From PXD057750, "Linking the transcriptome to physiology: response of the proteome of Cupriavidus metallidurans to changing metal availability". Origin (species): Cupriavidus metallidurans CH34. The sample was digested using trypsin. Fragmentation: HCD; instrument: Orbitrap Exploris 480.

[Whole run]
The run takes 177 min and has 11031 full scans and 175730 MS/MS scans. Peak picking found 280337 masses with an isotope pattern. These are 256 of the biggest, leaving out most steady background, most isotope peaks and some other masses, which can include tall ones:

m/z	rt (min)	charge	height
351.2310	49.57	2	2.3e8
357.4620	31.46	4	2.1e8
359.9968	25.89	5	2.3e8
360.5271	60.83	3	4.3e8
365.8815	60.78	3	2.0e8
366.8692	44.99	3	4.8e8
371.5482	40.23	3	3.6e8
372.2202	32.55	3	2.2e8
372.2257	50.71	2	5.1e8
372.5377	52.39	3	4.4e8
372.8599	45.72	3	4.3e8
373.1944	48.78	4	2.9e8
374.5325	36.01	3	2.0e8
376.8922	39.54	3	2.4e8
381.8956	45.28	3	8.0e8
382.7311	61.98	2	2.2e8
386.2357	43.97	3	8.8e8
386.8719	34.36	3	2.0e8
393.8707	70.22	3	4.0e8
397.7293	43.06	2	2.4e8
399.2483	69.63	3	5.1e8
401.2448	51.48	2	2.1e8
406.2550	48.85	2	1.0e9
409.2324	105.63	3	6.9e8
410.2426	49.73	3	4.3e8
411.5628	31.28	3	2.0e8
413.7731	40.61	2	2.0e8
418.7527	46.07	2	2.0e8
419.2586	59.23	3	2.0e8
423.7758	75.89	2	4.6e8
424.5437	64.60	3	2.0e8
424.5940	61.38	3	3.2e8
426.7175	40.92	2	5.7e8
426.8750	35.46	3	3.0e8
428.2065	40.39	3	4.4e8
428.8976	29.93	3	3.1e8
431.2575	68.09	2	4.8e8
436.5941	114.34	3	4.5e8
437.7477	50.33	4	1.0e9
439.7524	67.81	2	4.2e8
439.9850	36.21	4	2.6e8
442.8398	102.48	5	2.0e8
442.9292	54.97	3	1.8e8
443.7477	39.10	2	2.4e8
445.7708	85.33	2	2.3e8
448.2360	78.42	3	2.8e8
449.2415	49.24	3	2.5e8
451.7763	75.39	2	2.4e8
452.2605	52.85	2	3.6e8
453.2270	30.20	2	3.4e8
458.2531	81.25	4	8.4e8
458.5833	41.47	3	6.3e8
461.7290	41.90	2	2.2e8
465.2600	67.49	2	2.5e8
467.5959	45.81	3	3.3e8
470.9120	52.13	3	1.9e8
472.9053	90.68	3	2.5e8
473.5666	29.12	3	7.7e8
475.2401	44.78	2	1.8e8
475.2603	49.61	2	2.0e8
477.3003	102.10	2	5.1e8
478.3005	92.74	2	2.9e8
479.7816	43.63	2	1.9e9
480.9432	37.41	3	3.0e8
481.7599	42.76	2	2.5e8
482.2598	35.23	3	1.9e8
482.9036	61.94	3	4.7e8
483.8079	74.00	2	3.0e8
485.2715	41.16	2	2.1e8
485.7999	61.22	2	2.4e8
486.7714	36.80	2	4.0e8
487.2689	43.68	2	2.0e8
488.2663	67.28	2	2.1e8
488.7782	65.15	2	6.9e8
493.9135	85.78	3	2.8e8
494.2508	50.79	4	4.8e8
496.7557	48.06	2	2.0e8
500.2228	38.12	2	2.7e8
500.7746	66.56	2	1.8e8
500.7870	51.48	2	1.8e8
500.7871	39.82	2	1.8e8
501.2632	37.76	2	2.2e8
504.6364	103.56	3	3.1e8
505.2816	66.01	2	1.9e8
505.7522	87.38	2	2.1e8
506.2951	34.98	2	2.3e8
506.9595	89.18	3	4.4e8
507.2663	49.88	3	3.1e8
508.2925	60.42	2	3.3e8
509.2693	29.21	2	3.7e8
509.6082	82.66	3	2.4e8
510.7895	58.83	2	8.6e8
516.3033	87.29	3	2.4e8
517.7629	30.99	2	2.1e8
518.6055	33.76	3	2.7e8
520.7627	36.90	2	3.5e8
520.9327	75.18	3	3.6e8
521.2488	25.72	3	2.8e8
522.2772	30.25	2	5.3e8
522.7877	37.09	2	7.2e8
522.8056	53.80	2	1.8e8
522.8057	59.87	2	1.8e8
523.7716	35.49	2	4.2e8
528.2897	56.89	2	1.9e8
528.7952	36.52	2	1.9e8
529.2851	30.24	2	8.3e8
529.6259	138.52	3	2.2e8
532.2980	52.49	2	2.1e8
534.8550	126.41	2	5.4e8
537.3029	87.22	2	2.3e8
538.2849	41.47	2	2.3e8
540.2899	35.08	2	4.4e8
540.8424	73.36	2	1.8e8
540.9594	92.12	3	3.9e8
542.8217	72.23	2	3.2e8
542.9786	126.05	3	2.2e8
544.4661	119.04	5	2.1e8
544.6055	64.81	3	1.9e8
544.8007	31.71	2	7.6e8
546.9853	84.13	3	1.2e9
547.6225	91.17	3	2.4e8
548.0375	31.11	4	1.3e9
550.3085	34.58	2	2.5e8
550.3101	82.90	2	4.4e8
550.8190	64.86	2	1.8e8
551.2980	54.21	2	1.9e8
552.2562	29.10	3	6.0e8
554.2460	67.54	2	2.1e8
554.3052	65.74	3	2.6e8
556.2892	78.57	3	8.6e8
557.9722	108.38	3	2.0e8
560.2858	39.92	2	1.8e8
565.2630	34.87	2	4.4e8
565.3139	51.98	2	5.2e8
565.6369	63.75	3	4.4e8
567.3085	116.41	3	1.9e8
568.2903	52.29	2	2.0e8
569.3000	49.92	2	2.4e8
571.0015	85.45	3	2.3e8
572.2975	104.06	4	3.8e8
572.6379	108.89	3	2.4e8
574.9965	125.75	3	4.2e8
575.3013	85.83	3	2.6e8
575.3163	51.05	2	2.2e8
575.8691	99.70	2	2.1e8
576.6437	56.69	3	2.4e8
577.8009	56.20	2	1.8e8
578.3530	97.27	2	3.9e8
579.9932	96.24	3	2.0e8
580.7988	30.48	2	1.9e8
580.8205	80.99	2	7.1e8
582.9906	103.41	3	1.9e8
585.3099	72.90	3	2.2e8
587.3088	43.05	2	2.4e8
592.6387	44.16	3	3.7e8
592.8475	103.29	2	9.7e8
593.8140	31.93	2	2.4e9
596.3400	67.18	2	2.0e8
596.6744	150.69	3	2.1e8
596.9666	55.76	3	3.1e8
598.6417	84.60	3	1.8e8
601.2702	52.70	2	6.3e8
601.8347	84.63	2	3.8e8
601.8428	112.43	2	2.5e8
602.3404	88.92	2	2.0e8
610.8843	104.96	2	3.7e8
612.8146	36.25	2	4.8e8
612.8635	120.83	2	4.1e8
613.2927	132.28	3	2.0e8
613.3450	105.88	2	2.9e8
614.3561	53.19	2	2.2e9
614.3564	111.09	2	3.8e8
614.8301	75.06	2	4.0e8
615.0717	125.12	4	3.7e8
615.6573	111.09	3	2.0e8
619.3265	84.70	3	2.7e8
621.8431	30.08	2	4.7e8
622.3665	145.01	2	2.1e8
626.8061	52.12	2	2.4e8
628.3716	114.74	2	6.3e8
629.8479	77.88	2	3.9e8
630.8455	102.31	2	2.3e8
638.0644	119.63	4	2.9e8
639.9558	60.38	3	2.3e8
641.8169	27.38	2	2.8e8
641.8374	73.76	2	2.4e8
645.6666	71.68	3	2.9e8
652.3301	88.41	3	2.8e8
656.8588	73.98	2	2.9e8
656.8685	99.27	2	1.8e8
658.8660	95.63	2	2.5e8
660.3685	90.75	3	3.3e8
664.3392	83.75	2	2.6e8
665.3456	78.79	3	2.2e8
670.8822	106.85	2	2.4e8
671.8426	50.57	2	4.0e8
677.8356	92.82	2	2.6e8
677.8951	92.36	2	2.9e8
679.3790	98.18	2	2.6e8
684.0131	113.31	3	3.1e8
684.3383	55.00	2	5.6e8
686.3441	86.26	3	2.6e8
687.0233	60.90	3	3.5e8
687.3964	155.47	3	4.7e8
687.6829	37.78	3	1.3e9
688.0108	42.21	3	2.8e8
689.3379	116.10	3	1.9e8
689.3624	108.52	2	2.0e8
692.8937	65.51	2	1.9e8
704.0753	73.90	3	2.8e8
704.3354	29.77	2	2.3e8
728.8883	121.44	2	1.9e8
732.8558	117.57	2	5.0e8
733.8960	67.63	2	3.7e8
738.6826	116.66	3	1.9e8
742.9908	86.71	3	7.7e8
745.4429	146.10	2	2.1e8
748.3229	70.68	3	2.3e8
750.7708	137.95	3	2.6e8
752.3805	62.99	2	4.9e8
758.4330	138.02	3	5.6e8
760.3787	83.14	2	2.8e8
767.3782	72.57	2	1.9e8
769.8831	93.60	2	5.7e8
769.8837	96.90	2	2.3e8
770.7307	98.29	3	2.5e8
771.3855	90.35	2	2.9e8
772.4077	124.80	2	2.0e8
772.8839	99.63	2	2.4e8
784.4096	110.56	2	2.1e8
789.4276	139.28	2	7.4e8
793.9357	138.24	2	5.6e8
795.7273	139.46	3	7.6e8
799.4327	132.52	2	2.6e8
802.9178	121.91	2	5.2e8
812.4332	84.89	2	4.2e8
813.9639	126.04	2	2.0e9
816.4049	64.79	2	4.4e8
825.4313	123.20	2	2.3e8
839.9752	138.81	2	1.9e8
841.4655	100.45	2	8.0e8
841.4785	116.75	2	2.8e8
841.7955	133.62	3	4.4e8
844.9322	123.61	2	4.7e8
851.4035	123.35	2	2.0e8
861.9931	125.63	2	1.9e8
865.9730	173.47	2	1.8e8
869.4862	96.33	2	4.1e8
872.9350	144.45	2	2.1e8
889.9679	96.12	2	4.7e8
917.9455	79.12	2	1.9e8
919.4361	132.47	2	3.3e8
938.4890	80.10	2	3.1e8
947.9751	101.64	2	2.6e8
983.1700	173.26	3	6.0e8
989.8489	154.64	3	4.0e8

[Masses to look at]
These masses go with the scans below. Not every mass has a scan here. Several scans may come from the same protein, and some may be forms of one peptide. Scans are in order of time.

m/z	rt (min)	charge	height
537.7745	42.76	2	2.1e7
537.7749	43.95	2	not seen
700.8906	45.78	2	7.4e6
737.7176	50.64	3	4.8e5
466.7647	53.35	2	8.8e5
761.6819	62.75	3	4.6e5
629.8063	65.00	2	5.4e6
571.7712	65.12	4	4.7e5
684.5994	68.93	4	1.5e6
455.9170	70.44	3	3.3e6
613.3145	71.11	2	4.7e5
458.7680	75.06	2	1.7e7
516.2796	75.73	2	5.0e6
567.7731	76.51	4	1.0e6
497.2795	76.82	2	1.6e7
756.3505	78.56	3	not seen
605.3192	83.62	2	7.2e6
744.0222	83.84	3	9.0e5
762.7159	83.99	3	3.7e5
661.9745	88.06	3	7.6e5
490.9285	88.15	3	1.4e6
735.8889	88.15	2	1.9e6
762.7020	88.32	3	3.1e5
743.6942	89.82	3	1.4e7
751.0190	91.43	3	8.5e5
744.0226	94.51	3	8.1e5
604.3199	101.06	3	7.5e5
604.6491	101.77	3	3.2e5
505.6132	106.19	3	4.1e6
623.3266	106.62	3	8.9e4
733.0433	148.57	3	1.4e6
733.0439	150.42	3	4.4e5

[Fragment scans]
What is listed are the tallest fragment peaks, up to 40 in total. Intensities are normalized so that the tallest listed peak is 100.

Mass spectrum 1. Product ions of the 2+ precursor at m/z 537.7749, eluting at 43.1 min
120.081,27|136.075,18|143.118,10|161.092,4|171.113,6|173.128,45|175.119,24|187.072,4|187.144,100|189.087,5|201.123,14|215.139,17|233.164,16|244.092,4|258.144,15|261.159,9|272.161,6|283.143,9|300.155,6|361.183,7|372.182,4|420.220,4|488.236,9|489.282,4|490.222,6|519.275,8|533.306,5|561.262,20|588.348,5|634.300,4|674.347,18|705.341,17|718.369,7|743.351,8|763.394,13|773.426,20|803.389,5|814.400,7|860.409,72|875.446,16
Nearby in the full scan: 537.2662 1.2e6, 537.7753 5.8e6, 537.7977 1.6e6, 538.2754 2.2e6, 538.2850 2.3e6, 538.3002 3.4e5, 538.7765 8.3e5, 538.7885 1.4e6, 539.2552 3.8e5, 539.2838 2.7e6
Best candidate: TLGELAEADR
Probability: 99%
Close rivals: none
Source protein: Pseudouridine synthase (Rmet_2034, Q1LLR3)
Fragment matches: int(LG-CO) at 143.118; int(LG) at 171.113; y1 at 175.119; int(GE) at 187.072; a2 at 187.144; b2 at 215.139; b3 at 272.161; int(LGE) at 300.155; y3 at 361.183; y4 at 490.222; y5 at 561.262; y6 at 674.347; y7 at 803.389; y8 at 860.409
Likely interfering peptide: SLGIADGSVEK (2+, m/z 538.29): b2 at 201.123; b3 at 258.144; y5 at 519.275; y6 at 634.300; y7 at 705.341; y9 at 875.446

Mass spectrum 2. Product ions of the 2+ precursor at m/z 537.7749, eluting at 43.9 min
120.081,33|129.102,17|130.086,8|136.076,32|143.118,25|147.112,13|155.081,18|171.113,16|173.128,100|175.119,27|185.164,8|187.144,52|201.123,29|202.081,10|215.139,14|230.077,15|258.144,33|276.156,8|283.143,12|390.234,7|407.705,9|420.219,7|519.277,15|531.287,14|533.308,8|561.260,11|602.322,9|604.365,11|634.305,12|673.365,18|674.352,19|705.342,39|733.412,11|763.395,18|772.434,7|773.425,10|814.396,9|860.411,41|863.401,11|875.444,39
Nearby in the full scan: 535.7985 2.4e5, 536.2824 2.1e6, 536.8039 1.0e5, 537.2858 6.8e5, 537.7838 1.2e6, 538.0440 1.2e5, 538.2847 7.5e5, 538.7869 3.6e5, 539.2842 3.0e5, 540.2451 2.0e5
The same precursor as scan 1. Recurring here: that scan's b2, y1, y5, y6 and y8.
Best candidate: TLGELAEADR
Probability: 90%
Close rivals: none
Source protein: Pseudouridine synthase (Rmet_2034, Q1LLR3)
Fragment matches: y1 at 175.119; a2 at 187.144; b2 at 215.139; y5 at 561.260; y6 at 674.352; y8 at 860.411

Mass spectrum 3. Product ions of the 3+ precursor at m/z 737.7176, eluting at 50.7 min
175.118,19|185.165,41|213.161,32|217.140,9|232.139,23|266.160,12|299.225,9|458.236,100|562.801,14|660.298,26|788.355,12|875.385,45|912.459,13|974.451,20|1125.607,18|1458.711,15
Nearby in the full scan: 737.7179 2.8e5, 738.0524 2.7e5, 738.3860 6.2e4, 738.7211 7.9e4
Best candidate: VLLYHKPSGEIVSQSDPEGR
Probability: 90%
Close rivals: none
Source protein: Pseudouridine synthase (Rmet_2034, Q1LLR3)
Fragment matches: y1 at 175.118; a2 at 185.165; b2 at 213.161; y2 at 232.139; int(HK) at 266.160; y4 at 458.236; b10++ at 562.801; y6 at 660.298; y7 at 788.355; y8 at 875.385; y9 at 974.451

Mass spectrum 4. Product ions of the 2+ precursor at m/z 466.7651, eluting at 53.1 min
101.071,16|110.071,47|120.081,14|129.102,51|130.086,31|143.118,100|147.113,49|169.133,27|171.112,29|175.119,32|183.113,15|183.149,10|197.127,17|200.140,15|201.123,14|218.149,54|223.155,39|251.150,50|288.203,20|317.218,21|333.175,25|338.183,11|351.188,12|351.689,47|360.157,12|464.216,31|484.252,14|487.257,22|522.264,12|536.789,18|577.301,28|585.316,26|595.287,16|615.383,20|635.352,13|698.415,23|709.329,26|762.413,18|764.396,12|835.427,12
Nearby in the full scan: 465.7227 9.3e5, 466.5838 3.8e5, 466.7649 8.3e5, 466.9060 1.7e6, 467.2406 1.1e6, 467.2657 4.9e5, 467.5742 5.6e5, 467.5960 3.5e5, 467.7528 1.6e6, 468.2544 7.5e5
Best candidate: GLM[Oxidation]ANIGLK
Probability: 99%
Close rivals: none
Source protein: Pseudouridine synthase (Rmet_2034, Q1LLR3)
Fragment matches: y1-H2O at 129.102; y1-NH3 at 130.086; a2 at 143.118; y1 at 147.113; b2 at 171.112; y3 at 317.218; y6 at 615.383; y7-CH4SO at 698.415; y7 at 762.413
Likely interfering peptide: HISEQNLLMDAK (3+, m/z 466.91): y2 at 218.149; b2 at 251.150; y3 at 333.175; b3 at 338.183; y4 at 464.216; y5 at 577.301; b5 at 595.287; b6 at 709.329

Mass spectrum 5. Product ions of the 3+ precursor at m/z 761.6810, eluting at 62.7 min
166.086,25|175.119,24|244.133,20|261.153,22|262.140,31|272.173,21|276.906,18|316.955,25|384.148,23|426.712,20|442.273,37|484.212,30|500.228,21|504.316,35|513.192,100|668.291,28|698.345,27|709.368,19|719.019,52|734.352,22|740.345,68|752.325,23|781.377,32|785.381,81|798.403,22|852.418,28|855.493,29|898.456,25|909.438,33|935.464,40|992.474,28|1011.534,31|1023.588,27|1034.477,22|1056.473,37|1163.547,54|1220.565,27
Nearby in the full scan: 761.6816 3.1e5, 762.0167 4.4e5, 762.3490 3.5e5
Best candidate: [Gln->pyro-Glu]-QREEAALAGM[Oxidation]PMHTGM[Oxidation]DGLPR
Probability: 60%
Close rivals: [Gln->pyro-Glu]-QREEAALAGM[Oxidation]PM[Oxidation]HTGMDGLPR (25%)
The site of the modification is ambiguous.
Source protein: Pseudouridine synthase (Rmet_2034, Q1LLR3)
Fragment matches, taking the likeliest candidate: y1 at 175.119; y2 at 272.173; b8++ at 426.712; y4 at 442.273; y9++ at 500.228; int(M[Oxidation]PMH) at 513.192; b6 at 668.291; precursor-CH4SO+++ at 740.345; b7 at 781.377; y8-CH4SO at 798.403; b8 at 852.418; b9 at 909.438; y9-CH4SO at 935.464; b10-CH4SO at 992.474; b10 at 1056.473; b12-CH4SO at 1220.565

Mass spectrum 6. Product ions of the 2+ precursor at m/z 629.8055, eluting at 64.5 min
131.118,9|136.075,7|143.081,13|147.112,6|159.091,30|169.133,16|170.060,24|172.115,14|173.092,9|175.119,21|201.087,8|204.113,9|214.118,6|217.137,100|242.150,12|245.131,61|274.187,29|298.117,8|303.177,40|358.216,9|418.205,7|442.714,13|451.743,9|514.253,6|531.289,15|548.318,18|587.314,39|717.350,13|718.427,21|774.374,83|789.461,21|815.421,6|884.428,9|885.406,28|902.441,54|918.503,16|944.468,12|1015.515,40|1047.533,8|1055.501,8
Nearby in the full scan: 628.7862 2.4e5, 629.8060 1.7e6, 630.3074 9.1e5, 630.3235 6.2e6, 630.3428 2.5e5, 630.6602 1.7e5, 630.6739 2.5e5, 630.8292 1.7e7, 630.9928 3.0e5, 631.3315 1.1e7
Best candidate: WQELDPTDVR
Probability: 99%
Close rivals: none
Source protein: Pseudouridine synthase (Rmet_2034, Q1LLR3)
Fragment matches: immonium W at 159.091; y1 at 175.119; y2 at 274.187; b2-NH3 at 298.117; y5 at 587.314; y7 at 815.421; y8 at 944.468; y9-NH3 at 1055.501

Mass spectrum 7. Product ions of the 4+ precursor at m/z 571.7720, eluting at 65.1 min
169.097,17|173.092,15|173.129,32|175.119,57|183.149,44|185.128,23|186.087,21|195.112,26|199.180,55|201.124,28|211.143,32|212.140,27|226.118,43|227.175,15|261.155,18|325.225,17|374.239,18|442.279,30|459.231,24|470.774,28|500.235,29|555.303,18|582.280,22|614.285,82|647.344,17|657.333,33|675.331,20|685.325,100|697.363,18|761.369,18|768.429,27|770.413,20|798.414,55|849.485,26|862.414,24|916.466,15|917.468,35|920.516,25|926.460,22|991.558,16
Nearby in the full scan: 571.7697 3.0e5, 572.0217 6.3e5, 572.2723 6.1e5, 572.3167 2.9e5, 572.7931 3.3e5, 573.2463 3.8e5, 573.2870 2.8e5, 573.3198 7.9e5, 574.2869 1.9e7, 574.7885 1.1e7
Best candidate: QREEAALAGMPMHTGM[Oxidation]DGLPR
Probability: 90%
Close rivals: none
Source protein: Pseudouridine synthase (Rmet_2034, Q1LLR3)
Fragment matches: y1 at 175.119; y4 at 442.279; y9++ at 500.235; b5 at 614.285; a6 at 657.333; b6 at 685.325; y7-CH4SO at 697.363; y7 at 761.369; a7 at 770.413; b7 at 798.414; y8 at 862.414; b9 at 926.460

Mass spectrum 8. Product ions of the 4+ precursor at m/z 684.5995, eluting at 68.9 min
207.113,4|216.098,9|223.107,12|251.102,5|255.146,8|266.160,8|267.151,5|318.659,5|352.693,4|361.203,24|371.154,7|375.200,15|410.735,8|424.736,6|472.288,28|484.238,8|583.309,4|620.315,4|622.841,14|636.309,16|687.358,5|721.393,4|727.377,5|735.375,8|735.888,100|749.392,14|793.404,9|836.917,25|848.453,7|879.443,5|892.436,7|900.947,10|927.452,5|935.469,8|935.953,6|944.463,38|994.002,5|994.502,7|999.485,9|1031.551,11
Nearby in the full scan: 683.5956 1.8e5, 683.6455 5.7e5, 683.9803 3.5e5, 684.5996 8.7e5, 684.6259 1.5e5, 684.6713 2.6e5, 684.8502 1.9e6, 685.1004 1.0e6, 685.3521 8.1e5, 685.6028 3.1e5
Best candidate: HKPSGEIVSQSDPEGRPTVFDSLPR
Probability: 99%
Close rivals: none
Source protein: Pseudouridine synthase (Rmet_2034, Q1LLR3)
Fragment matches: int(SQ) at 216.098; y2-NH3 at 255.146; b2 at 266.160; b6++ at 318.659; int(PSGE) at 371.154; b7++ at 375.200; b8++ at 424.736; y4 at 472.288; int(PSGEI) at 484.238; int(PSGEIV) at 583.309; y11++ at 622.841; b6 at 636.309; y12++ at 687.358; y13-NH3++ at 727.377; y13++ at 735.888; b7 at 749.392; y14++ at 793.404; y15++ at 836.917; b17-H2O++ at 892.436; y16++ at 900.947; y17-NH3++ at 935.953; y17++ at 944.463; y18++ at 994.002; y18++ isotope at 994.502; y9 at 1031.551

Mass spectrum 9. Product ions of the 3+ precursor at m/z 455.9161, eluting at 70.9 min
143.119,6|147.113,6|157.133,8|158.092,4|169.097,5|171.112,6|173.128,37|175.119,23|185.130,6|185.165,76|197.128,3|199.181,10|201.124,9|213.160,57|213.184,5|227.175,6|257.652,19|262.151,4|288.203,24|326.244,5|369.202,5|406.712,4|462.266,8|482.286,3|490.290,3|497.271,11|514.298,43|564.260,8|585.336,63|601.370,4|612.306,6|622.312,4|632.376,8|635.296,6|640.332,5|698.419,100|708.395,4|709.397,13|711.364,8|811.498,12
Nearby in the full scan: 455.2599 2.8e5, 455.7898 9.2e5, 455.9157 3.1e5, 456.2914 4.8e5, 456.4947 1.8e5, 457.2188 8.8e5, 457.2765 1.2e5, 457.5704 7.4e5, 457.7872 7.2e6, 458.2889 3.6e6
Best candidate: RMFEAVGLTVSR
Probability: 75%
Close rivals: none
Source protein: Pseudouridine synthase (Rmet_2034, Q1LLR3), if the peptide is right
Fragment matches: y1-NH3 at 158.092; y1 at 175.119; y2 at 262.151; y4 at 462.266; b4 at 564.260; y6 at 632.376; b5 at 635.296

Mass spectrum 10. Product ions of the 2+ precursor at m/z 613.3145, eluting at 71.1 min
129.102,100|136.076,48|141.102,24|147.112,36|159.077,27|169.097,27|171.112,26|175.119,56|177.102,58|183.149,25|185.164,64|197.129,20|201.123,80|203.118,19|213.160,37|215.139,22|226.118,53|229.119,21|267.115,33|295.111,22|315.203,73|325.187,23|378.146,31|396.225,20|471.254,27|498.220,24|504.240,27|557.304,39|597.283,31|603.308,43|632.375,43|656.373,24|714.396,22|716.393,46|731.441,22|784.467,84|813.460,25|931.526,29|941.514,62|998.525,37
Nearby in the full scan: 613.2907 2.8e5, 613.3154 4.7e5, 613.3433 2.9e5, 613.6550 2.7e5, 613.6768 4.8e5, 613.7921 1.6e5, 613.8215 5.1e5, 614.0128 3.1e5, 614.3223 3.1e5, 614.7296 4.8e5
Best candidate: M[Oxidation]FEAVGLTVSR
Probability: 90%
Close rivals: none
Source protein: Pseudouridine synthase (Rmet_2034, Q1LLR3)
Fragment matches: y1 at 175.119; a2 at 267.115; b2 at 295.111; y6 at 632.375; y7 at 731.441; y8-H2O at 784.467; y9 at 931.526

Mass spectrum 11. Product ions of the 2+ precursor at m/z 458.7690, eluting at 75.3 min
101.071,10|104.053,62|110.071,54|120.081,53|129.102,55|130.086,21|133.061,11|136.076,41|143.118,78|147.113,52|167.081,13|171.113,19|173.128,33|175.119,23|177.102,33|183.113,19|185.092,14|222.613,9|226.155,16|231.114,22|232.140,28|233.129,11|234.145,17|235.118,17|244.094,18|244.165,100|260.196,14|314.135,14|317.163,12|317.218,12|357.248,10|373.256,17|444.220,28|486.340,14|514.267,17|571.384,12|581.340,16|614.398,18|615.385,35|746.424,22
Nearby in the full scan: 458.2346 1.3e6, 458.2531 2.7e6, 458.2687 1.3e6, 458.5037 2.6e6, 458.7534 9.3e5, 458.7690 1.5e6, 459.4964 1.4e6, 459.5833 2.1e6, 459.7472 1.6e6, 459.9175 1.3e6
Against scan 4, this peptide measures about 15.99 Da lighter. Shared peaks include that scan's b2, y1, y3 and y6. Moved by the same mass: scan 4's y7 to 746.424.
Best candidate: GLMANIGLK
Probability: 99%
Close rivals: none
Source protein: Pseudouridine synthase (Rmet_2034, Q1LLR3)
Fragment matches: immonium M at 104.053; y1-H2O at 129.102; y1-NH3 at 130.086; a2 at 143.118; y1 at 147.113; b2 at 171.113; y2 at 260.196; y3 at 317.218; y6 at 615.385; y7 at 746.424

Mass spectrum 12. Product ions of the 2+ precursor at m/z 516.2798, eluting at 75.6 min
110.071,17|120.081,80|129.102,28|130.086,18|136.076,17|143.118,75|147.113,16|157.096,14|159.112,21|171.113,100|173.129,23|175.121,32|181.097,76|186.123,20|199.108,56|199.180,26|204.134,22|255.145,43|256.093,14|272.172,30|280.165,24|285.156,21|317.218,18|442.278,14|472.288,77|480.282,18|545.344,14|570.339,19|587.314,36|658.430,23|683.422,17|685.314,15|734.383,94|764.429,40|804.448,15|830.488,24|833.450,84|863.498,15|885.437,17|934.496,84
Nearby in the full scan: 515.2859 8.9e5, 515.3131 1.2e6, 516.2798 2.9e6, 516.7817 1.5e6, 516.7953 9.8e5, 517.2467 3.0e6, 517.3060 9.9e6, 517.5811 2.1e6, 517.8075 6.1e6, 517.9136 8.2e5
Best candidate: PTVFDSLPR
Probability: 99%
Close rivals: none
Source protein: Pseudouridine synthase (Rmet_2034, Q1LLR3)
Fragment matches: immonium F at 120.081; a2 at 171.113; y1 at 175.121; b2-H2O at 181.097; b2 at 199.108; y2-NH3 at 255.145; y2 at 272.172; b3-H2O at 280.165; y5-H2O++ at 285.156; y4 at 472.288; y5 at 587.314; y6 at 734.383; y7 at 833.450; y8 at 934.496

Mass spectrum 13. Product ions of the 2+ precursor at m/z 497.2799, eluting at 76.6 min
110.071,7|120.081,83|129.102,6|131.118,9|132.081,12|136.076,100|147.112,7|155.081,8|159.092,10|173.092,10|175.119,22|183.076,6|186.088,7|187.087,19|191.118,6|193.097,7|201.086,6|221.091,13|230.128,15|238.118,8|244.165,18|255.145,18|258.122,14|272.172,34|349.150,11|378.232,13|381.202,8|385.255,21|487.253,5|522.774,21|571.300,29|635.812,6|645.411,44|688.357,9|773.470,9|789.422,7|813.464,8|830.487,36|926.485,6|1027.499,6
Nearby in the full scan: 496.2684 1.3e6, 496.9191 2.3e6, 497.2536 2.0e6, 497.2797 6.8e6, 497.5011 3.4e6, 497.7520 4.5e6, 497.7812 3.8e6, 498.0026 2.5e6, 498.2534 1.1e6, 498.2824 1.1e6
Best candidate: YGQFLLPR
Probability: 99%
Close rivals: none
Source protein: Pseudouridine synthase (Rmet_2034, Q1LLR3)
Fragment matches: immonium F at 120.081; immonium Y at 136.076; y1 at 175.119; int(GQ) at 186.088; a2 at 193.097; b2 at 221.091; y2-NH3 at 255.145; y2 at 272.172; b3 at 349.150; y3 at 385.255; y5 at 645.411; y6 at 773.470; y7-NH3 at 813.464; y7 at 830.487

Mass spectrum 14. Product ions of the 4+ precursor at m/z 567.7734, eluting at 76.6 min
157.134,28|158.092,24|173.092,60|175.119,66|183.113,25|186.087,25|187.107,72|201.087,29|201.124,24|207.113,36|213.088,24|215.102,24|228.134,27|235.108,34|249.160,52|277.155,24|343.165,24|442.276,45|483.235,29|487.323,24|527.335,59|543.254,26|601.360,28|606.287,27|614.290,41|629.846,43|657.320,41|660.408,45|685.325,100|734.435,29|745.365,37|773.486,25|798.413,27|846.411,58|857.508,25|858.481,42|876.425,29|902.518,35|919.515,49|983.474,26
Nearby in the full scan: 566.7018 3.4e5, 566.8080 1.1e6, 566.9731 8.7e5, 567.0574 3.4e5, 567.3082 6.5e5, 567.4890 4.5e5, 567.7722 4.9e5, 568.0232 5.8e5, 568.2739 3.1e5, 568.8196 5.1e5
Compared with scan 7, this peptide measures about 15.99 Da lighter. The peaks in common include scan 7's b5, b6, b7, y1 and y4. Shifted by that mass: that scan's y7 to 745.365, y8 to 846.411.
Best candidate: QREEAALAGMPMHTGMDGLPR
Probability: 99%
Close rivals: none
Source protein: Pseudouridine synthase (Rmet_2034, Q1LLR3)
Fragment matches: y1-NH3 at 158.092; y1 at 175.119; b6++ at 343.165; y4 at 442.276; y9-H2O++ at 483.235; b4 at 543.254; y11++ at 606.287; b5 at 614.290; b6 at 685.325; y7 at 745.365; b7 at 798.413; y8 at 846.411; y9 at 983.474

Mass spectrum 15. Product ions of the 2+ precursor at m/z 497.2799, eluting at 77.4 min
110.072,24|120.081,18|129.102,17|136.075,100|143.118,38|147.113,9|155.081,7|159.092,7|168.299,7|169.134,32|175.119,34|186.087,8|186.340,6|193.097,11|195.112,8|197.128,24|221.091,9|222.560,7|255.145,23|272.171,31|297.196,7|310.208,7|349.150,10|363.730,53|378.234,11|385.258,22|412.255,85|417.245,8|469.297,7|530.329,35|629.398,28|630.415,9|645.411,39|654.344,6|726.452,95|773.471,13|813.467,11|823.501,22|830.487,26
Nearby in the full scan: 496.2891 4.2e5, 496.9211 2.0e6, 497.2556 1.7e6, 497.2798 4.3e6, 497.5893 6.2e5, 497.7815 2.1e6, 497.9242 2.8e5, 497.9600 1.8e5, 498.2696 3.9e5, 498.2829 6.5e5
The same precursor as scan 13. The peaks in common include scan 13's b2, b3, y1, y2, y3, y5, y6 and y7.
Best candidate: YGQFLLPR
Probability: 99%
Close rivals: none
Source protein: Pseudouridine synthase (Rmet_2034, Q1LLR3)
Fragment matches: immonium F at 120.081; immonium Y at 136.075; y1 at 175.119; a2 at 193.097; b2 at 221.091; y2-NH3 at 255.145; y2 at 272.171; b3 at 349.150; y3 at 385.258; y5 at 645.411; y6 at 773.471; y7-NH3 at 813.467; y7 at 830.487
Likely interfering peptide: GLPPVIIER (2+, m/z 497.31): y3 at 417.245; y4 at 530.329; y5 at 629.398; y6 at 726.452; y7 at 823.501

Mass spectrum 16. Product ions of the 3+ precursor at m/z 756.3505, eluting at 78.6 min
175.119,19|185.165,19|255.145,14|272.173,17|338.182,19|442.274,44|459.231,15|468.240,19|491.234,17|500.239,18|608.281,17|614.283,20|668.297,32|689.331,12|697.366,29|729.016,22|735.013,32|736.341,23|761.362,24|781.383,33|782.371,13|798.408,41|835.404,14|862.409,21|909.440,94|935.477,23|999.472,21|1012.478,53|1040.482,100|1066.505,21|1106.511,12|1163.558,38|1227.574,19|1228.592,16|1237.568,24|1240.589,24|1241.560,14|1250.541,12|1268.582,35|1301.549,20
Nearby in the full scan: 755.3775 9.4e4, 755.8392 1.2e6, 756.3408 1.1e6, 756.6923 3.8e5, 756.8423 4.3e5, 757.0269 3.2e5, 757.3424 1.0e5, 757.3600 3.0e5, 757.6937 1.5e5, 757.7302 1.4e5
Compared with scan 7, this peptide measures about 17.03 Da lighter. Recurring here: scan 7's y1, y4, y7, y8 and y9++. Moved by the same mass: that scan's b6 to 668.297, b7 to 781.383, b9 to 909.440.
Best candidate: [Gln->pyro-Glu]-QREEAALAGMPMHTGM[Oxidation]DGLPR
Probability: 99%
Close rivals: none
Source protein: Pseudouridine synthase (Rmet_2034, Q1LLR3)
Fragment matches: y1 at 175.119; y2-NH3 at 255.145; y2 at 272.173; y4 at 442.274; y9-CH4SO++ at 468.240; y9-H2O++ at 491.234; y9++ at 500.239; y11++ at 614.283; b6 at 668.297; y7-CH4SO at 697.366; precursor-CH4SO+++ at 735.013; y7 at 761.362; b7 at 781.383; y8-CH4SO at 798.408; b8-NH3 at 835.404; y8 at 862.409; b9 at 909.440; y9 at 999.472; b10 at 1040.482; y10-CH4SO at 1066.505; y11-CH4SO at 1163.558; y11 at 1227.574; a12 at 1240.589; b12 at 1268.582

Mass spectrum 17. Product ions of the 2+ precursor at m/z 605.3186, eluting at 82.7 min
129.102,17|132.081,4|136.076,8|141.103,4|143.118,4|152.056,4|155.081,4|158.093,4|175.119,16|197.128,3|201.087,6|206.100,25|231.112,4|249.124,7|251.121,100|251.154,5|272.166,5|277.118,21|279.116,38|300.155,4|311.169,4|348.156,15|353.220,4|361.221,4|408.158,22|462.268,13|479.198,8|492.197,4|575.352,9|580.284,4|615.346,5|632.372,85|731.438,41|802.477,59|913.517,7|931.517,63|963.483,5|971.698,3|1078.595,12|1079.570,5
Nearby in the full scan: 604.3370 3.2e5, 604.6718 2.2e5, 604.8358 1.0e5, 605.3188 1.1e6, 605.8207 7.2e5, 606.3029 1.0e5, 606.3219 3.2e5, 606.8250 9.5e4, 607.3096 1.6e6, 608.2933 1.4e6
Against scan 10, this peptide measures about 15.99 Da lighter. The peaks in common include scan 10's y1, y6, y7 and y9. Shifted by that mass: scan 10's b2 to 279.116.
Best candidate: MFEAVGLTVSR
Probability: 99%
Close rivals: none
Source protein: Pseudouridine synthase (Rmet_2034, Q1LLR3)
Fragment matches: y1-NH3 at 158.093; y1 at 175.119; int(EA) at 201.087; int(FE-CO) at 249.124; a2 at 251.121; int(FE) at 277.118; b2 at 279.116; int(EAV) at 300.155; int(FEA) at 348.156; y3 at 361.221; b3 at 408.158; y4 at 462.268; b4 at 479.198; y5 at 575.352; y6-NH3 at 615.346; y6 at 632.372; y7 at 731.438; y8 at 802.477; y9-H2O at 913.517; y9 at 931.517; y10 at 1078.595

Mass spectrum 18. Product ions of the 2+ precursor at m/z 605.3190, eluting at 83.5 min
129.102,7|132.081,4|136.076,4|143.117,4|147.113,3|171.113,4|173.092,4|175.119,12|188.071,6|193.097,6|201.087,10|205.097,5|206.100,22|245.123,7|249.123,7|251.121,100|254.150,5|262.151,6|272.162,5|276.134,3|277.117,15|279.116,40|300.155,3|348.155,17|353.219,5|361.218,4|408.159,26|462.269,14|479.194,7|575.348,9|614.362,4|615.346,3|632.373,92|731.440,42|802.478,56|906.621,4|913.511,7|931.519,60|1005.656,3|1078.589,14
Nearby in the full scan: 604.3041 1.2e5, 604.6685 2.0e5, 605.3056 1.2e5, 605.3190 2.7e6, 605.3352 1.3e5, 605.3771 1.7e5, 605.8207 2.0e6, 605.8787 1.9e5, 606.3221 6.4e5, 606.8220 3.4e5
Same precursor as scan 17. Recurring here: that scan's y3, y4, y5, y6, y7, y8, y9 and y10.
Best candidate: MFEAVGLTVSR
Probability: 99%
Close rivals: none
Source protein: Pseudouridine synthase (Rmet_2034, Q1LLR3)
Fragment matches: int(AV-CO) at 143.117; int(AV) at 171.113; int(EA-CO) at 173.092; y1 at 175.119; int(EA) at 201.087; y2-NH3 at 245.123; int(FE-CO) at 249.123; a2 at 251.121; int(GLT-H2O) at 254.150; y2 at 262.151; int(GLT) at 272.162; int(FE) at 277.117; b2 at 279.116; int(EAV) at 300.155; int(FEA) at 348.155; y3 at 361.218; b3 at 408.159; y4 at 462.269; b4 at 479.194; y5 at 575.348; y6-H2O at 614.362; y6-NH3 at 615.346; y6 at 632.373; y7 at 731.440; y8 at 802.478; y9-H2O at 913.511; y9 at 931.519; y10 at 1078.589

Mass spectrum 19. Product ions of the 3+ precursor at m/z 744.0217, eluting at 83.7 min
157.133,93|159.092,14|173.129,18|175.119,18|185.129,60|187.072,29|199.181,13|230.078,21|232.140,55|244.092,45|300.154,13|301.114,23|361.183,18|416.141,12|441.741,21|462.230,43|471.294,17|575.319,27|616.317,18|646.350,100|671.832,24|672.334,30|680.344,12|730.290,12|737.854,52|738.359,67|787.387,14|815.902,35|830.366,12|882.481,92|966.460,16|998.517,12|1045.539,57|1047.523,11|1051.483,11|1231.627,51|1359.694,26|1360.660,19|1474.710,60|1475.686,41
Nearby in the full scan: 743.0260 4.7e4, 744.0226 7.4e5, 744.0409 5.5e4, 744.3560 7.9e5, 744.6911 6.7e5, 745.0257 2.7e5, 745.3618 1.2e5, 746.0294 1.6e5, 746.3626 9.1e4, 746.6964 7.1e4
Best candidate: IADGGGEGVN[Deamidated]QWYHVALTEGR
Probability: 90%
Close rivals: IADGGGEGVNQ[Deamidated]WYHVALTEGR (5%)
The site of the modification is ambiguous.
Source protein: Pseudouridine synthase (Rmet_2034, Q1LLR3)
Fragment matches, taking the likeliest candidate: a2 at 157.133; immonium W at 159.092; y1 at 175.119; b2 at 185.129; int(AD) at 187.072; int(DGG) at 230.078; y2 at 232.140; int(N[Deamidated]Q) at 244.092; b3 at 300.154; int(ADGG) at 301.114; y3 at 361.183; y8++ at 441.741; y4 at 462.230; y5 at 575.319; y10++ at 616.317; y6 at 646.350; y11-NH3++ at 671.832; y11-NH3++ isotope at 672.334; y11++ at 680.344; y12++ at 737.854; precursor-NH3+++ at 738.359; y13++ at 787.387; y14++ at 815.902; y8 at 882.481; y9 at 1045.539; y10 at 1231.627; y11 at 1359.694; y12 at 1474.710

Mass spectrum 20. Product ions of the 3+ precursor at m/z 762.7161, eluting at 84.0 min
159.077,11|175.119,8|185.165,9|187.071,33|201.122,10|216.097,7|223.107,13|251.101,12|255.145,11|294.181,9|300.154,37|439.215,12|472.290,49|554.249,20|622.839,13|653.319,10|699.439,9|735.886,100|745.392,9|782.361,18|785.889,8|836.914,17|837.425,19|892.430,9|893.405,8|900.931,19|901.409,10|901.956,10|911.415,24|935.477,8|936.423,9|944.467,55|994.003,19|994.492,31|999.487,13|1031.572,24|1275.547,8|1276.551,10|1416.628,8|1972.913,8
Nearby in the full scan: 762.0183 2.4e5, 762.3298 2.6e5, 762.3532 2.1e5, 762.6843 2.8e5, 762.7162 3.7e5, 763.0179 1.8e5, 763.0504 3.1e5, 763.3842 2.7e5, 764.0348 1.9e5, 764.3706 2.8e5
Against scan 8, the neutral mass is about 449.24 Da lighter. Shared peaks include that scan's y4, y11++, y13++, y15++, y16++, y17++ and y18++. Moved by the same mass: scan 8's b6 to 187.071 (b2 here), b7 to 300.154 (b3 here).
Best candidate: GEIVSQSDPEGRPTVFDSLPR
Probability: 99%
Close rivals: none
Source protein: Pseudouridine synthase (Rmet_2034, Q1LLR3)
Fragment matches: a2 at 159.077; y1 at 175.119; b2 at 187.071; int(TV) at 201.122; int(SQ) at 216.097; y2-NH3 at 255.145; b3 at 300.154; y4 at 472.290; y11++ at 622.839; y13++ at 735.886; y15++ at 836.914; y16-NH3++ at 892.430; y16++ at 900.931; y17++ at 944.467; y18++ at 994.003; b19-NH3++ at 999.487

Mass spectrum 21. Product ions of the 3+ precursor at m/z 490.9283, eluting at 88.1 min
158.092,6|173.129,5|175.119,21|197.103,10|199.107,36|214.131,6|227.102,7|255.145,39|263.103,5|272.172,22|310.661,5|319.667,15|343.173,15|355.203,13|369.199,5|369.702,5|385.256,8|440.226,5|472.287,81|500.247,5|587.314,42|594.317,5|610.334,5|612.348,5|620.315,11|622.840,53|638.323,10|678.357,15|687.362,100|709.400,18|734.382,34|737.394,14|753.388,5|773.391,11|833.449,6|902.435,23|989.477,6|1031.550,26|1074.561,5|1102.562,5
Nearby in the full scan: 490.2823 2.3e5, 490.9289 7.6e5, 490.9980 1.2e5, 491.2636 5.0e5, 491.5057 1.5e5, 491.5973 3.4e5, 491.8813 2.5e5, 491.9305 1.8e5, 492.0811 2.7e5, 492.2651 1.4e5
Relative to scan 12, the neutral mass is about 439.22 Da heavier. Shared peaks include scan 12's y1, y2, y4, y5, y6 and y7. Moved by the same mass: scan 12's b2 to 638.323 (b6 here).
Best candidate: PEGRPTVFDSLPR
Probability: 99%
Close rivals: none
Source protein: Pseudouridine synthase (Rmet_2034, Q1LLR3)
Fragment matches: y1-NH3 at 158.092; y1 at 175.119; a2 at 199.107; int(GR) at 214.131; b2 at 227.102; y2-NH3 at 255.145; int(FD) at 263.103; y2 at 272.172; b6-H2O++ at 310.661; b6++ at 319.667; int(EGR) at 343.173; b7++ at 369.199; y3 at 385.256; b4 at 440.226; y4 at 472.287; b9++ at 500.247; y5 at 587.314; a6 at 610.334; b6-H2O at 620.315; y11++ at 622.840; b6 at 638.323; y12-H2O++ at 678.357; y12++ at 687.362; a7 at 709.400; y6 at 734.382; b7 at 737.394; y7 at 833.449; y9 at 1031.550

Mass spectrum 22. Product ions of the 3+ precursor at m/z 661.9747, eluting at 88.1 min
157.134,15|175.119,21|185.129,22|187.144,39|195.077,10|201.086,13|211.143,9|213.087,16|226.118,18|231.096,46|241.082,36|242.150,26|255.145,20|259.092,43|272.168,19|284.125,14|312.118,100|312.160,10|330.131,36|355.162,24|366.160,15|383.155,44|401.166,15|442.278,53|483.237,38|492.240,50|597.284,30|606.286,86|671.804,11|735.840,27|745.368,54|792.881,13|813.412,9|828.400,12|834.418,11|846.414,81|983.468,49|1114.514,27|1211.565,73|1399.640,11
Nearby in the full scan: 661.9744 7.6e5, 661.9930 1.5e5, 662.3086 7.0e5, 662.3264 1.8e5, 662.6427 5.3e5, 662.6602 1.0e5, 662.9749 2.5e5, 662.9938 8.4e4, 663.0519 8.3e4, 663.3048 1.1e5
Compared with scan 14, the neutral mass is about 284.16 Da lighter. The peaks in common include that scan's y1, y4, y7, y8, y9 and y11++. Shifted by that mass: that scan's b4 to 259.092 (b2 here), b5 to 330.131 (b3 here), b6 to 401.166 (b4 here).
Best candidate: EEAALAGMPMHTGMDGLPR
Probability: 99%
Close rivals: none
Source protein: Pseudouridine synthase (Rmet_2034, Q1LLR3)
Fragment matches: int(AL-CO) at 157.134; y1 at 175.119; int(AL) at 185.129; int(EA) at 201.086; int(LP) at 211.143; a2 at 231.096; b2-H2O at 241.082; int(LAG) at 242.150; y2-NH3 at 255.145; b2 at 259.092; y2 at 272.168; b3-H2O at 312.118; b3 at 330.131; int(PMH) at 366.160; b4-H2O at 383.155; b4 at 401.166; y4 at 442.278; y9-H2O++ at 483.237; y9++ at 492.240; y11-H2O++ at 597.284; y11++ at 606.286; y12++ at 671.804; y14++ at 735.840; y7 at 745.368; y8-H2O at 828.400; y8 at 846.414; y9 at 983.468; y10 at 1114.514; y11 at 1211.565; y13 at 1399.640

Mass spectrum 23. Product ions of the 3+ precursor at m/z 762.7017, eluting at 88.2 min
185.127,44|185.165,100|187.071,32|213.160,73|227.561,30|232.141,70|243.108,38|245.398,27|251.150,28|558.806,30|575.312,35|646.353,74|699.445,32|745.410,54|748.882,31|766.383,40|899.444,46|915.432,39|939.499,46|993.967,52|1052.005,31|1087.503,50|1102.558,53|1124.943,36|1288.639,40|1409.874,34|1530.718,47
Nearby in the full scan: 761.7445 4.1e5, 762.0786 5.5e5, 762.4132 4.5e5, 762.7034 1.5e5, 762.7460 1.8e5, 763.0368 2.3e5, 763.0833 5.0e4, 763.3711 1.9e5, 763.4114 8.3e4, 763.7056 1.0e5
Compared with scan 19, the neutral mass is about 56.04 Da heavier. Shared peaks include scan 19's b2, y2, y5 and y6. Shifted by that mass: scan 19's y12 to 1530.718.
Best candidate: IADGGGEGVNQWYH[Carbamidomethyl]VALTEGR
Probability: 90%
Close rivals: none
Source protein: Pseudouridine synthase (Rmet_2034, Q1LLR3)
Fragment matches: b2 at 185.127; int(AD) at 187.071; y2 at 232.141; int(NQ) at 243.108; y5 at 575.312; y6 at 646.353; y7 at 745.410; y15-H2O++ at 899.444; y8 at 939.499; y18++ at 993.967; y9 at 1102.558; y10 at 1288.639; y12 at 1530.718

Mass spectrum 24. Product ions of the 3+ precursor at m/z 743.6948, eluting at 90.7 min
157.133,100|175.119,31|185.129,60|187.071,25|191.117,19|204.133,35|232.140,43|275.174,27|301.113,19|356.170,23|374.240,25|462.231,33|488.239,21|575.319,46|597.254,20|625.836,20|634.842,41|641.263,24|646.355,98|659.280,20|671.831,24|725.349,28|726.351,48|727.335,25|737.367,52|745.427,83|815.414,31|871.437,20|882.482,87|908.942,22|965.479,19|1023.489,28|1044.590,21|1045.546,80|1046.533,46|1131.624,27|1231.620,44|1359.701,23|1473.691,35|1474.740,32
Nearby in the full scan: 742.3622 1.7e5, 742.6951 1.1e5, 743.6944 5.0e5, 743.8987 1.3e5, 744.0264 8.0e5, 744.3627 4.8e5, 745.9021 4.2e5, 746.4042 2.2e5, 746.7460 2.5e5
Compared with scan 23, the neutral mass is about 57.02 Da lighter. Recurring here: scan 23's b2, y2, y5, y6 and y7. Shifted by that mass, divided by the ion's charge: that scan's y8 to 882.482, y9 to 1045.546, y10 to 1231.620, y18++ to 965.479.
Best candidate: IADGGGEGVNQWYHVALTEGR
Probability: 99%
Close rivals: none
Source protein: Pseudouridine synthase (Rmet_2034, Q1LLR3)
Fragment matches: a2 at 157.133; y1 at 175.119; b2 at 185.129; int(AD) at 187.071; y2 at 232.140; int(ADGG) at 301.113; y4 at 462.231; y5 at 575.319; y6 at 646.355; y11-NH3++ at 671.831; y12++ at 737.367; y7 at 745.427; y14++ at 815.414; y8 at 882.482; y18++ at 965.479; y9 at 1045.546; y10 at 1231.620; y11 at 1359.701

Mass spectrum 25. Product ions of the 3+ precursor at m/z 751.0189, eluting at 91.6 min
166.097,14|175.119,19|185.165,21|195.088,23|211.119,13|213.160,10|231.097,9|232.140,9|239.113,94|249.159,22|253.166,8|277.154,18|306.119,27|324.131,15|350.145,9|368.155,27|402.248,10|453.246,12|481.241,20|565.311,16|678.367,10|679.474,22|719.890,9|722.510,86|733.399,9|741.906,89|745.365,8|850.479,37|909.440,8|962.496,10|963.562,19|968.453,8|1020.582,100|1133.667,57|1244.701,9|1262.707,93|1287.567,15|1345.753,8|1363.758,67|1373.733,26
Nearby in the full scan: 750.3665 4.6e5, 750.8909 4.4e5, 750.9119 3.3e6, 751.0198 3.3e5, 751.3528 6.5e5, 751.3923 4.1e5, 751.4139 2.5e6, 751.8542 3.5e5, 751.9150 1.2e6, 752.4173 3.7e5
Against scan 16, the neutral mass is about 15.99 Da lighter. The peaks in common include that scan's b9 and y1. Shifted by that mass: that scan's y7 to 745.365.
Best candidate: [Gln->pyro-Glu]-QREEAALAGMPMHTGMDGLPR
Probability: 60%
Close rivals: none
Source protein: Pseudouridine synthase (Rmet_2034, Q1LLR3), if the peptide is right
Fragment matches: y1 at 175.119; y7 at 745.365; b9 at 909.440

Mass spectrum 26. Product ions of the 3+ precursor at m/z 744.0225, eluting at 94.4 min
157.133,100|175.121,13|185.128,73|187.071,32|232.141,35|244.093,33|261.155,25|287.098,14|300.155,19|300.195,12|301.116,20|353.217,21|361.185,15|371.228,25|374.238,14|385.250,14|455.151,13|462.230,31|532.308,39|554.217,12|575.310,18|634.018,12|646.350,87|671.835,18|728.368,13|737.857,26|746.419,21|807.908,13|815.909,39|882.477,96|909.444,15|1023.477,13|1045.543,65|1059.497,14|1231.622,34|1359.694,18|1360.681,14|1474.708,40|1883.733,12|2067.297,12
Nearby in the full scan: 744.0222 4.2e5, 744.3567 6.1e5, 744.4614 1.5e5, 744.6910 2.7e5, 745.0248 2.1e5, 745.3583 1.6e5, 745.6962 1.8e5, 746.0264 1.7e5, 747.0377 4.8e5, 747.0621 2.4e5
The same precursor as scan 19, but 11 min later. Recurring here: that scan's y6, y8, y9, y10, y11, y12, y12++ and y14++.
Best candidate: IADGGGEGVN[Deamidated]QWYHVALTEGR
Probability: 80%
Close rivals: IADGGGEGVNQ[Deamidated]WYHVALTEGR (20%)
The site of the modification is ambiguous.
Source protein: Pseudouridine synthase (Rmet_2034, Q1LLR3)
Fragment matches, taking the likeliest candidate: a2 at 157.133; y1 at 175.121; b2 at 185.128; int(AD) at 187.071; y2 at 232.141; int(N[Deamidated]Q) at 244.093; int(DGGG) at 287.098; b3 at 300.155; int(ADGG) at 301.116; y3 at 361.185; y4 at 462.230; y5 at 575.310; y6 at 646.350; y11-NH3++ at 671.835; y12++ at 737.857; y14++ at 815.909; y8 at 882.477; y19++ at 1023.477; y9 at 1045.543; y10 at 1231.622; y11 at 1359.694; y12 at 1474.708

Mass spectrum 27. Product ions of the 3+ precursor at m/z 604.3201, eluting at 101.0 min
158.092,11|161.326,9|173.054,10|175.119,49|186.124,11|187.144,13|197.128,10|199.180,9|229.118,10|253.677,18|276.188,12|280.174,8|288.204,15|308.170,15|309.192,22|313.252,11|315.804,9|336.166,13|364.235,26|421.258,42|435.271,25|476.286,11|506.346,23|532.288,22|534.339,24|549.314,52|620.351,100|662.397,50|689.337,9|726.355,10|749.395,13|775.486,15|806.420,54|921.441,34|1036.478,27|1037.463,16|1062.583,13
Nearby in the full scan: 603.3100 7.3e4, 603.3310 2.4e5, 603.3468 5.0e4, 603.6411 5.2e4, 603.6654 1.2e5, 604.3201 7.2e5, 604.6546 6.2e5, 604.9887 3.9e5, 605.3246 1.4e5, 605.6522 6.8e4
Best candidate: LLHGIQLDDGEANFLR
Probability: 99%
Close rivals: none
Source protein: Pseudouridine synthase (Rmet_2034, Q1LLR3)
Fragment matches: y1-NH3 at 158.092; int(DG) at 173.054; y1 at 175.119; a2 at 199.180; int(LD) at 229.118; y2 at 288.204; int(LHG) at 308.170; b3 at 364.235; b4 at 421.258; y3 at 435.271; a5 at 506.346; y4-NH3 at 532.288; b5 at 534.339; y4 at 549.314; y5 at 620.351; b6 at 662.397; y6 at 749.395; b7 at 775.486; y7 at 806.420; y8 at 921.441; y9 at 1036.478

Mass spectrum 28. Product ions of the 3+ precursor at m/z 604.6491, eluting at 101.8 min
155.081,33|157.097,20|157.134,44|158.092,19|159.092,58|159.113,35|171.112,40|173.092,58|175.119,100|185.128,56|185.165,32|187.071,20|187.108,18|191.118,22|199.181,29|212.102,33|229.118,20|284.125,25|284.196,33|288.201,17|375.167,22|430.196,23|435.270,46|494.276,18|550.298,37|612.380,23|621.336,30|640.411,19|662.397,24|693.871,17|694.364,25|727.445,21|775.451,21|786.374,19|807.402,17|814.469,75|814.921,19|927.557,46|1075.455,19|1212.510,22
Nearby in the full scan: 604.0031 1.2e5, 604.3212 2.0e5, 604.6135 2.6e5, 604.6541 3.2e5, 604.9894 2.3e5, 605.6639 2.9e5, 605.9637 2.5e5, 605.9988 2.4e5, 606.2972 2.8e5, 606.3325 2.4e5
Against scan 27, the neutral mass is about 0.99 Da heavier. The peaks in common include scan 27's b6, y1, y2 and y3. Moved by the same mass: scan 27's y4 to 550.298, y5 to 621.336, y7 to 807.402.
Best candidate: LLHGIQLDDGEAN[Deamidated]FLR
Probability: 90%
Close rivals: none
Source protein: Pseudouridine synthase (Rmet_2034, Q1LLR3)
Fragment matches: y1-NH3 at 158.092; y1 at 175.119; a2 at 199.181; y2 at 288.201; y3 at 435.270; y4 at 550.298; y5 at 621.336; b6 at 662.397; y7 at 807.402

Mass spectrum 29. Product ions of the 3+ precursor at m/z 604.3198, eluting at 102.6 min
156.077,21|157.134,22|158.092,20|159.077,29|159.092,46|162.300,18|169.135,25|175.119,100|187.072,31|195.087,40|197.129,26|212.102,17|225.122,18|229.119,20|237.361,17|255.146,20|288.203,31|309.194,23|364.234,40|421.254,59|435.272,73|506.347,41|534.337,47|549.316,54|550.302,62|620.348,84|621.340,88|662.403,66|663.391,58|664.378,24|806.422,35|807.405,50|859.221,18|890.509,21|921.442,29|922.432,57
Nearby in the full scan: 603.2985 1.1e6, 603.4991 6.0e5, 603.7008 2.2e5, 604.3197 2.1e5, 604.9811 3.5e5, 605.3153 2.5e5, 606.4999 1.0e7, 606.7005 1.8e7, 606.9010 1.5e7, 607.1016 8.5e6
Same precursor as scan 27, but 2 min later. The peaks in common include that scan's b6, y1, y2, y3, y4, y5, y7 and y8.
Best candidate: LLHGIQLDDGEANFLR
Probability: 99%
Close rivals: none
Source protein: Pseudouridine synthase (Rmet_2034, Q1LLR3)
Fragment matches: y1-NH3 at 158.092; int(GE-CO) at 159.077; y1 at 175.119; int(GE) at 187.072; int(HG) at 195.087; int(LD) at 229.119; y2 at 288.203; b3 at 364.234; b4 at 421.254; y3 at 435.272; a5 at 506.347; b5 at 534.337; y4 at 549.316; y5 at 620.348; b6 at 662.403; y7 at 806.422; b8 at 890.509; y8 at 921.442

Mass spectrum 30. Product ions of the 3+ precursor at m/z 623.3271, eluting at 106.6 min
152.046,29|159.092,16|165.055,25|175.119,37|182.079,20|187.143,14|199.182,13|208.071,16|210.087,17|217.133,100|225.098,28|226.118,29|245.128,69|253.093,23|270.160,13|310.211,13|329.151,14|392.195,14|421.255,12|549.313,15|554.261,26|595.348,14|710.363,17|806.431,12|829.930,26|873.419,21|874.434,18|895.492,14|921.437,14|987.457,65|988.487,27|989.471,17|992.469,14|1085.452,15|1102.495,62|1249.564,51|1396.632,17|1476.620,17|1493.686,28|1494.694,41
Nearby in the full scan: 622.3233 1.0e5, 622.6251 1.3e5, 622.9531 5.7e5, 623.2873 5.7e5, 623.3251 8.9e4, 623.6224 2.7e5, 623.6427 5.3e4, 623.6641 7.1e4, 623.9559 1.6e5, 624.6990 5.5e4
Best candidate: LLH[Carbamidomethyl]GIQLDDGEANFLR
Probability: 20%
Close rivals: [Carbamidomethyl]-LLHGIQLDDGEANFLR (15%)
The site of the modification is ambiguous.
Source protein: Pseudouridine synthase (Rmet_2034, Q1LLR3), if the peptide is right
Fragment matches, taking the likeliest candidate: y1 at 175.119; a2 at 199.182; b3 at 421.255; y4 at 549.313; y7 at 806.431; y8 at 921.437

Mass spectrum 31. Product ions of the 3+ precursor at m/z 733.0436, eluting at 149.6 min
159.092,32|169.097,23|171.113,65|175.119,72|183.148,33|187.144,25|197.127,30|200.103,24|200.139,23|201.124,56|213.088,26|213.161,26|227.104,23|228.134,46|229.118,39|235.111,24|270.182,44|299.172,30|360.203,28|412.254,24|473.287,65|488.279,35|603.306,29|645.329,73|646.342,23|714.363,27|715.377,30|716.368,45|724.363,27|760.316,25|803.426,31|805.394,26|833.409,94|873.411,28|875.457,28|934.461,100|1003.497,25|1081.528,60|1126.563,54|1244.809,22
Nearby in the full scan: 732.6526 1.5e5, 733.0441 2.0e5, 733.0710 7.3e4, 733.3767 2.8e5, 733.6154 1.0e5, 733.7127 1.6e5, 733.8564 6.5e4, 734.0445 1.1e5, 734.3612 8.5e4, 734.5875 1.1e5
Best candidate: LDFNTEGLLIFTTSGDIANR
Probability: 90%
Close rivals: none
Source protein: Pseudouridine synthase (Rmet_2034, Q1LLR3)
Fragment matches: int(GL) at 171.113; y1 at 175.119; a2 at 201.124; b2 at 229.118; int(IAN) at 299.172; y3 at 360.203; y4 at 473.287; y6 at 645.329; y7-H2O at 714.363; b7-NH3 at 760.316; y8 at 833.409; b8-NH3 at 873.411; y9 at 934.461; b9 at 1003.497; y10 at 1081.528

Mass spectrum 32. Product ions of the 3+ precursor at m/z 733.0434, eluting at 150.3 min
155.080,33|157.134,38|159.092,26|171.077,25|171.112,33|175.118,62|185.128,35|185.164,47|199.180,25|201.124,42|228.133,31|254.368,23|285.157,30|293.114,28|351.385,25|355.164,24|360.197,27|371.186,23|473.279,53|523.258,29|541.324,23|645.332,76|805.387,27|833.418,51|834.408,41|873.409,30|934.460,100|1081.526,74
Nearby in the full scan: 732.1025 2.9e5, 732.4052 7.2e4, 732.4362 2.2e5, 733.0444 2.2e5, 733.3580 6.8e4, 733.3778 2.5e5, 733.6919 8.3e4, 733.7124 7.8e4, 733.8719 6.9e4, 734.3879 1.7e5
The same precursor as scan 31. Recurring here: that scan's y1, y3, y4, y6, y8, y9 and y10.
Best candidate: LDFNTEGLLIFTTSGDIANR
Probability: 90%
Close rivals: none
Source protein: Pseudouridine synthase (Rmet_2034, Q1LLR3)
Fragment matches: int(IA-CO) at 157.134; int(GL) at 171.112; y1 at 175.118; int(IA) at 185.128; a2 at 201.124; y3 at 360.197; y4 at 473.279; y6 at 645.332; y8 at 833.418; b8-NH3 at 873.409; y9 at 934.460; y10 at 1081.526

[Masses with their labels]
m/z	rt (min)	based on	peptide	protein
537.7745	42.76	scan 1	TLGELAEADR	Pseudouridine synthase (Q1LLR3)
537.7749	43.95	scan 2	TLGELAEADR	Pseudouridine synthase (Q1LLR3)
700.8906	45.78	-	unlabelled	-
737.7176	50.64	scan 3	VLLYHKPSGEIVSQSDPEGR	Pseudouridine synthase (Q1LLR3)
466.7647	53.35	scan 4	GLM[Oxidation]ANIGLK	Pseudouridine synthase (Q1LLR3)
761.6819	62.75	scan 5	[Gln->pyro-Glu]-QREEAALAGM[Oxidation]PMHTGM[Oxidation]DGLPR (site uncertain)	Pseudouridine synthase (Q1LLR3)
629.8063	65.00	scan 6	WQELDPTDVR	Pseudouridine synthase (Q1LLR3)
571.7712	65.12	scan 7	QREEAALAGMPMHTGM[Oxidation]DGLPR	Pseudouridine synthase (Q1LLR3)
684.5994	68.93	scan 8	HKPSGEIVSQSDPEGRPTVFDSLPR	Pseudouridine synthase (Q1LLR3)
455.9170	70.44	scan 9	RMFEAVGLTVSR (uncertain)	Pseudouridine synthase (Q1LLR3), if the peptide is right
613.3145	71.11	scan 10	M[Oxidation]FEAVGLTVSR	Pseudouridine synthase (Q1LLR3)
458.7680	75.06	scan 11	GLMANIGLK	Pseudouridine synthase (Q1LLR3)
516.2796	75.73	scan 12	PTVFDSLPR	Pseudouridine synthase (Q1LLR3)
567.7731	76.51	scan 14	QREEAALAGMPMHTGMDGLPR	Pseudouridine synthase (Q1LLR3)
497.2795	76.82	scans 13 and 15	YGQFLLPR	Pseudouridine synthase (Q1LLR3)
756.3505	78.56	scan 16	[Gln->pyro-Glu]-QREEAALAGMPMHTGM[Oxidation]DGLPR	Pseudouridine synthase (Q1LLR3)
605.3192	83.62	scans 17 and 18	MFEAVGLTVSR	Pseudouridine synthase (Q1LLR3)
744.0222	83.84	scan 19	IADGGGEGVN[Deamidated]QWYHVALTEGR (site uncertain)	Pseudouridine synthase (Q1LLR3)
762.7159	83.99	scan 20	GEIVSQSDPEGRPTVFDSLPR	Pseudouridine synthase (Q1LLR3)
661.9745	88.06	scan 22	EEAALAGMPMHTGMDGLPR	Pseudouridine synthase (Q1LLR3)
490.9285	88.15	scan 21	PEGRPTVFDSLPR	Pseudouridine synthase (Q1LLR3)
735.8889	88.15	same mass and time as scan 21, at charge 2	PEGRPTVFDSLPR	Pseudouridine synthase (Q1LLR3)
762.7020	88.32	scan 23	IADGGGEGVNQWYH[Carbamidomethyl]VALTEGR	Pseudouridine synthase (Q1LLR3)
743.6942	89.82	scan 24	IADGGGEGVNQWYHVALTEGR	Pseudouridine synthase (Q1LLR3)
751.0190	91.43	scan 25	[Gln->pyro-Glu]-QREEAALAGMPMHTGMDGLPR (uncertain)	Pseudouridine synthase (Q1LLR3), if the peptide is right
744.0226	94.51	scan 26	IADGGGEGVN[Deamidated]QWYHVALTEGR (site uncertain)	Pseudouridine synthase (Q1LLR3)
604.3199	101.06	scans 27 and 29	LLHGIQLDDGEANFLR	Pseudouridine synthase (Q1LLR3)
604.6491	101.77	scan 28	LLHGIQLDDGEAN[Deamidated]FLR	Pseudouridine synthase (Q1LLR3)
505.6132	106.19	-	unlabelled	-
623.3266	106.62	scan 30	LLH[Carbamidomethyl]GIQLDDGEANFLR (only a guess)	Pseudouridine synthase (Q1LLR3), if the peptide is right
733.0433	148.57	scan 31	LDFNTEGLLIFTTSGDIANR	Pseudouridine synthase (Q1LLR3)
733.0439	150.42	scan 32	LDFNTEGLLIFTTSGDIANR	Pseudouridine synthase (Q1LLR3)

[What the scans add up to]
- Scans 1, 2, 3, 4, 5, 6, 7, 8, 10, 11, 12, 13, 14, 15, 16, 17, 18, 19, 20, 21, 22, 23, 24, 26, 27, 28, 29, 31 and 32: 15 peptides of Pseudouridine synthase (Rmet_2034, Q1LLR3). These scans cover residues 298-326, 338-357, 373-382, 385-421, 428-438, 444-451, 458-476 and 497-517 of its 631 residues. Scans 9, 25 and 30 may belong here too.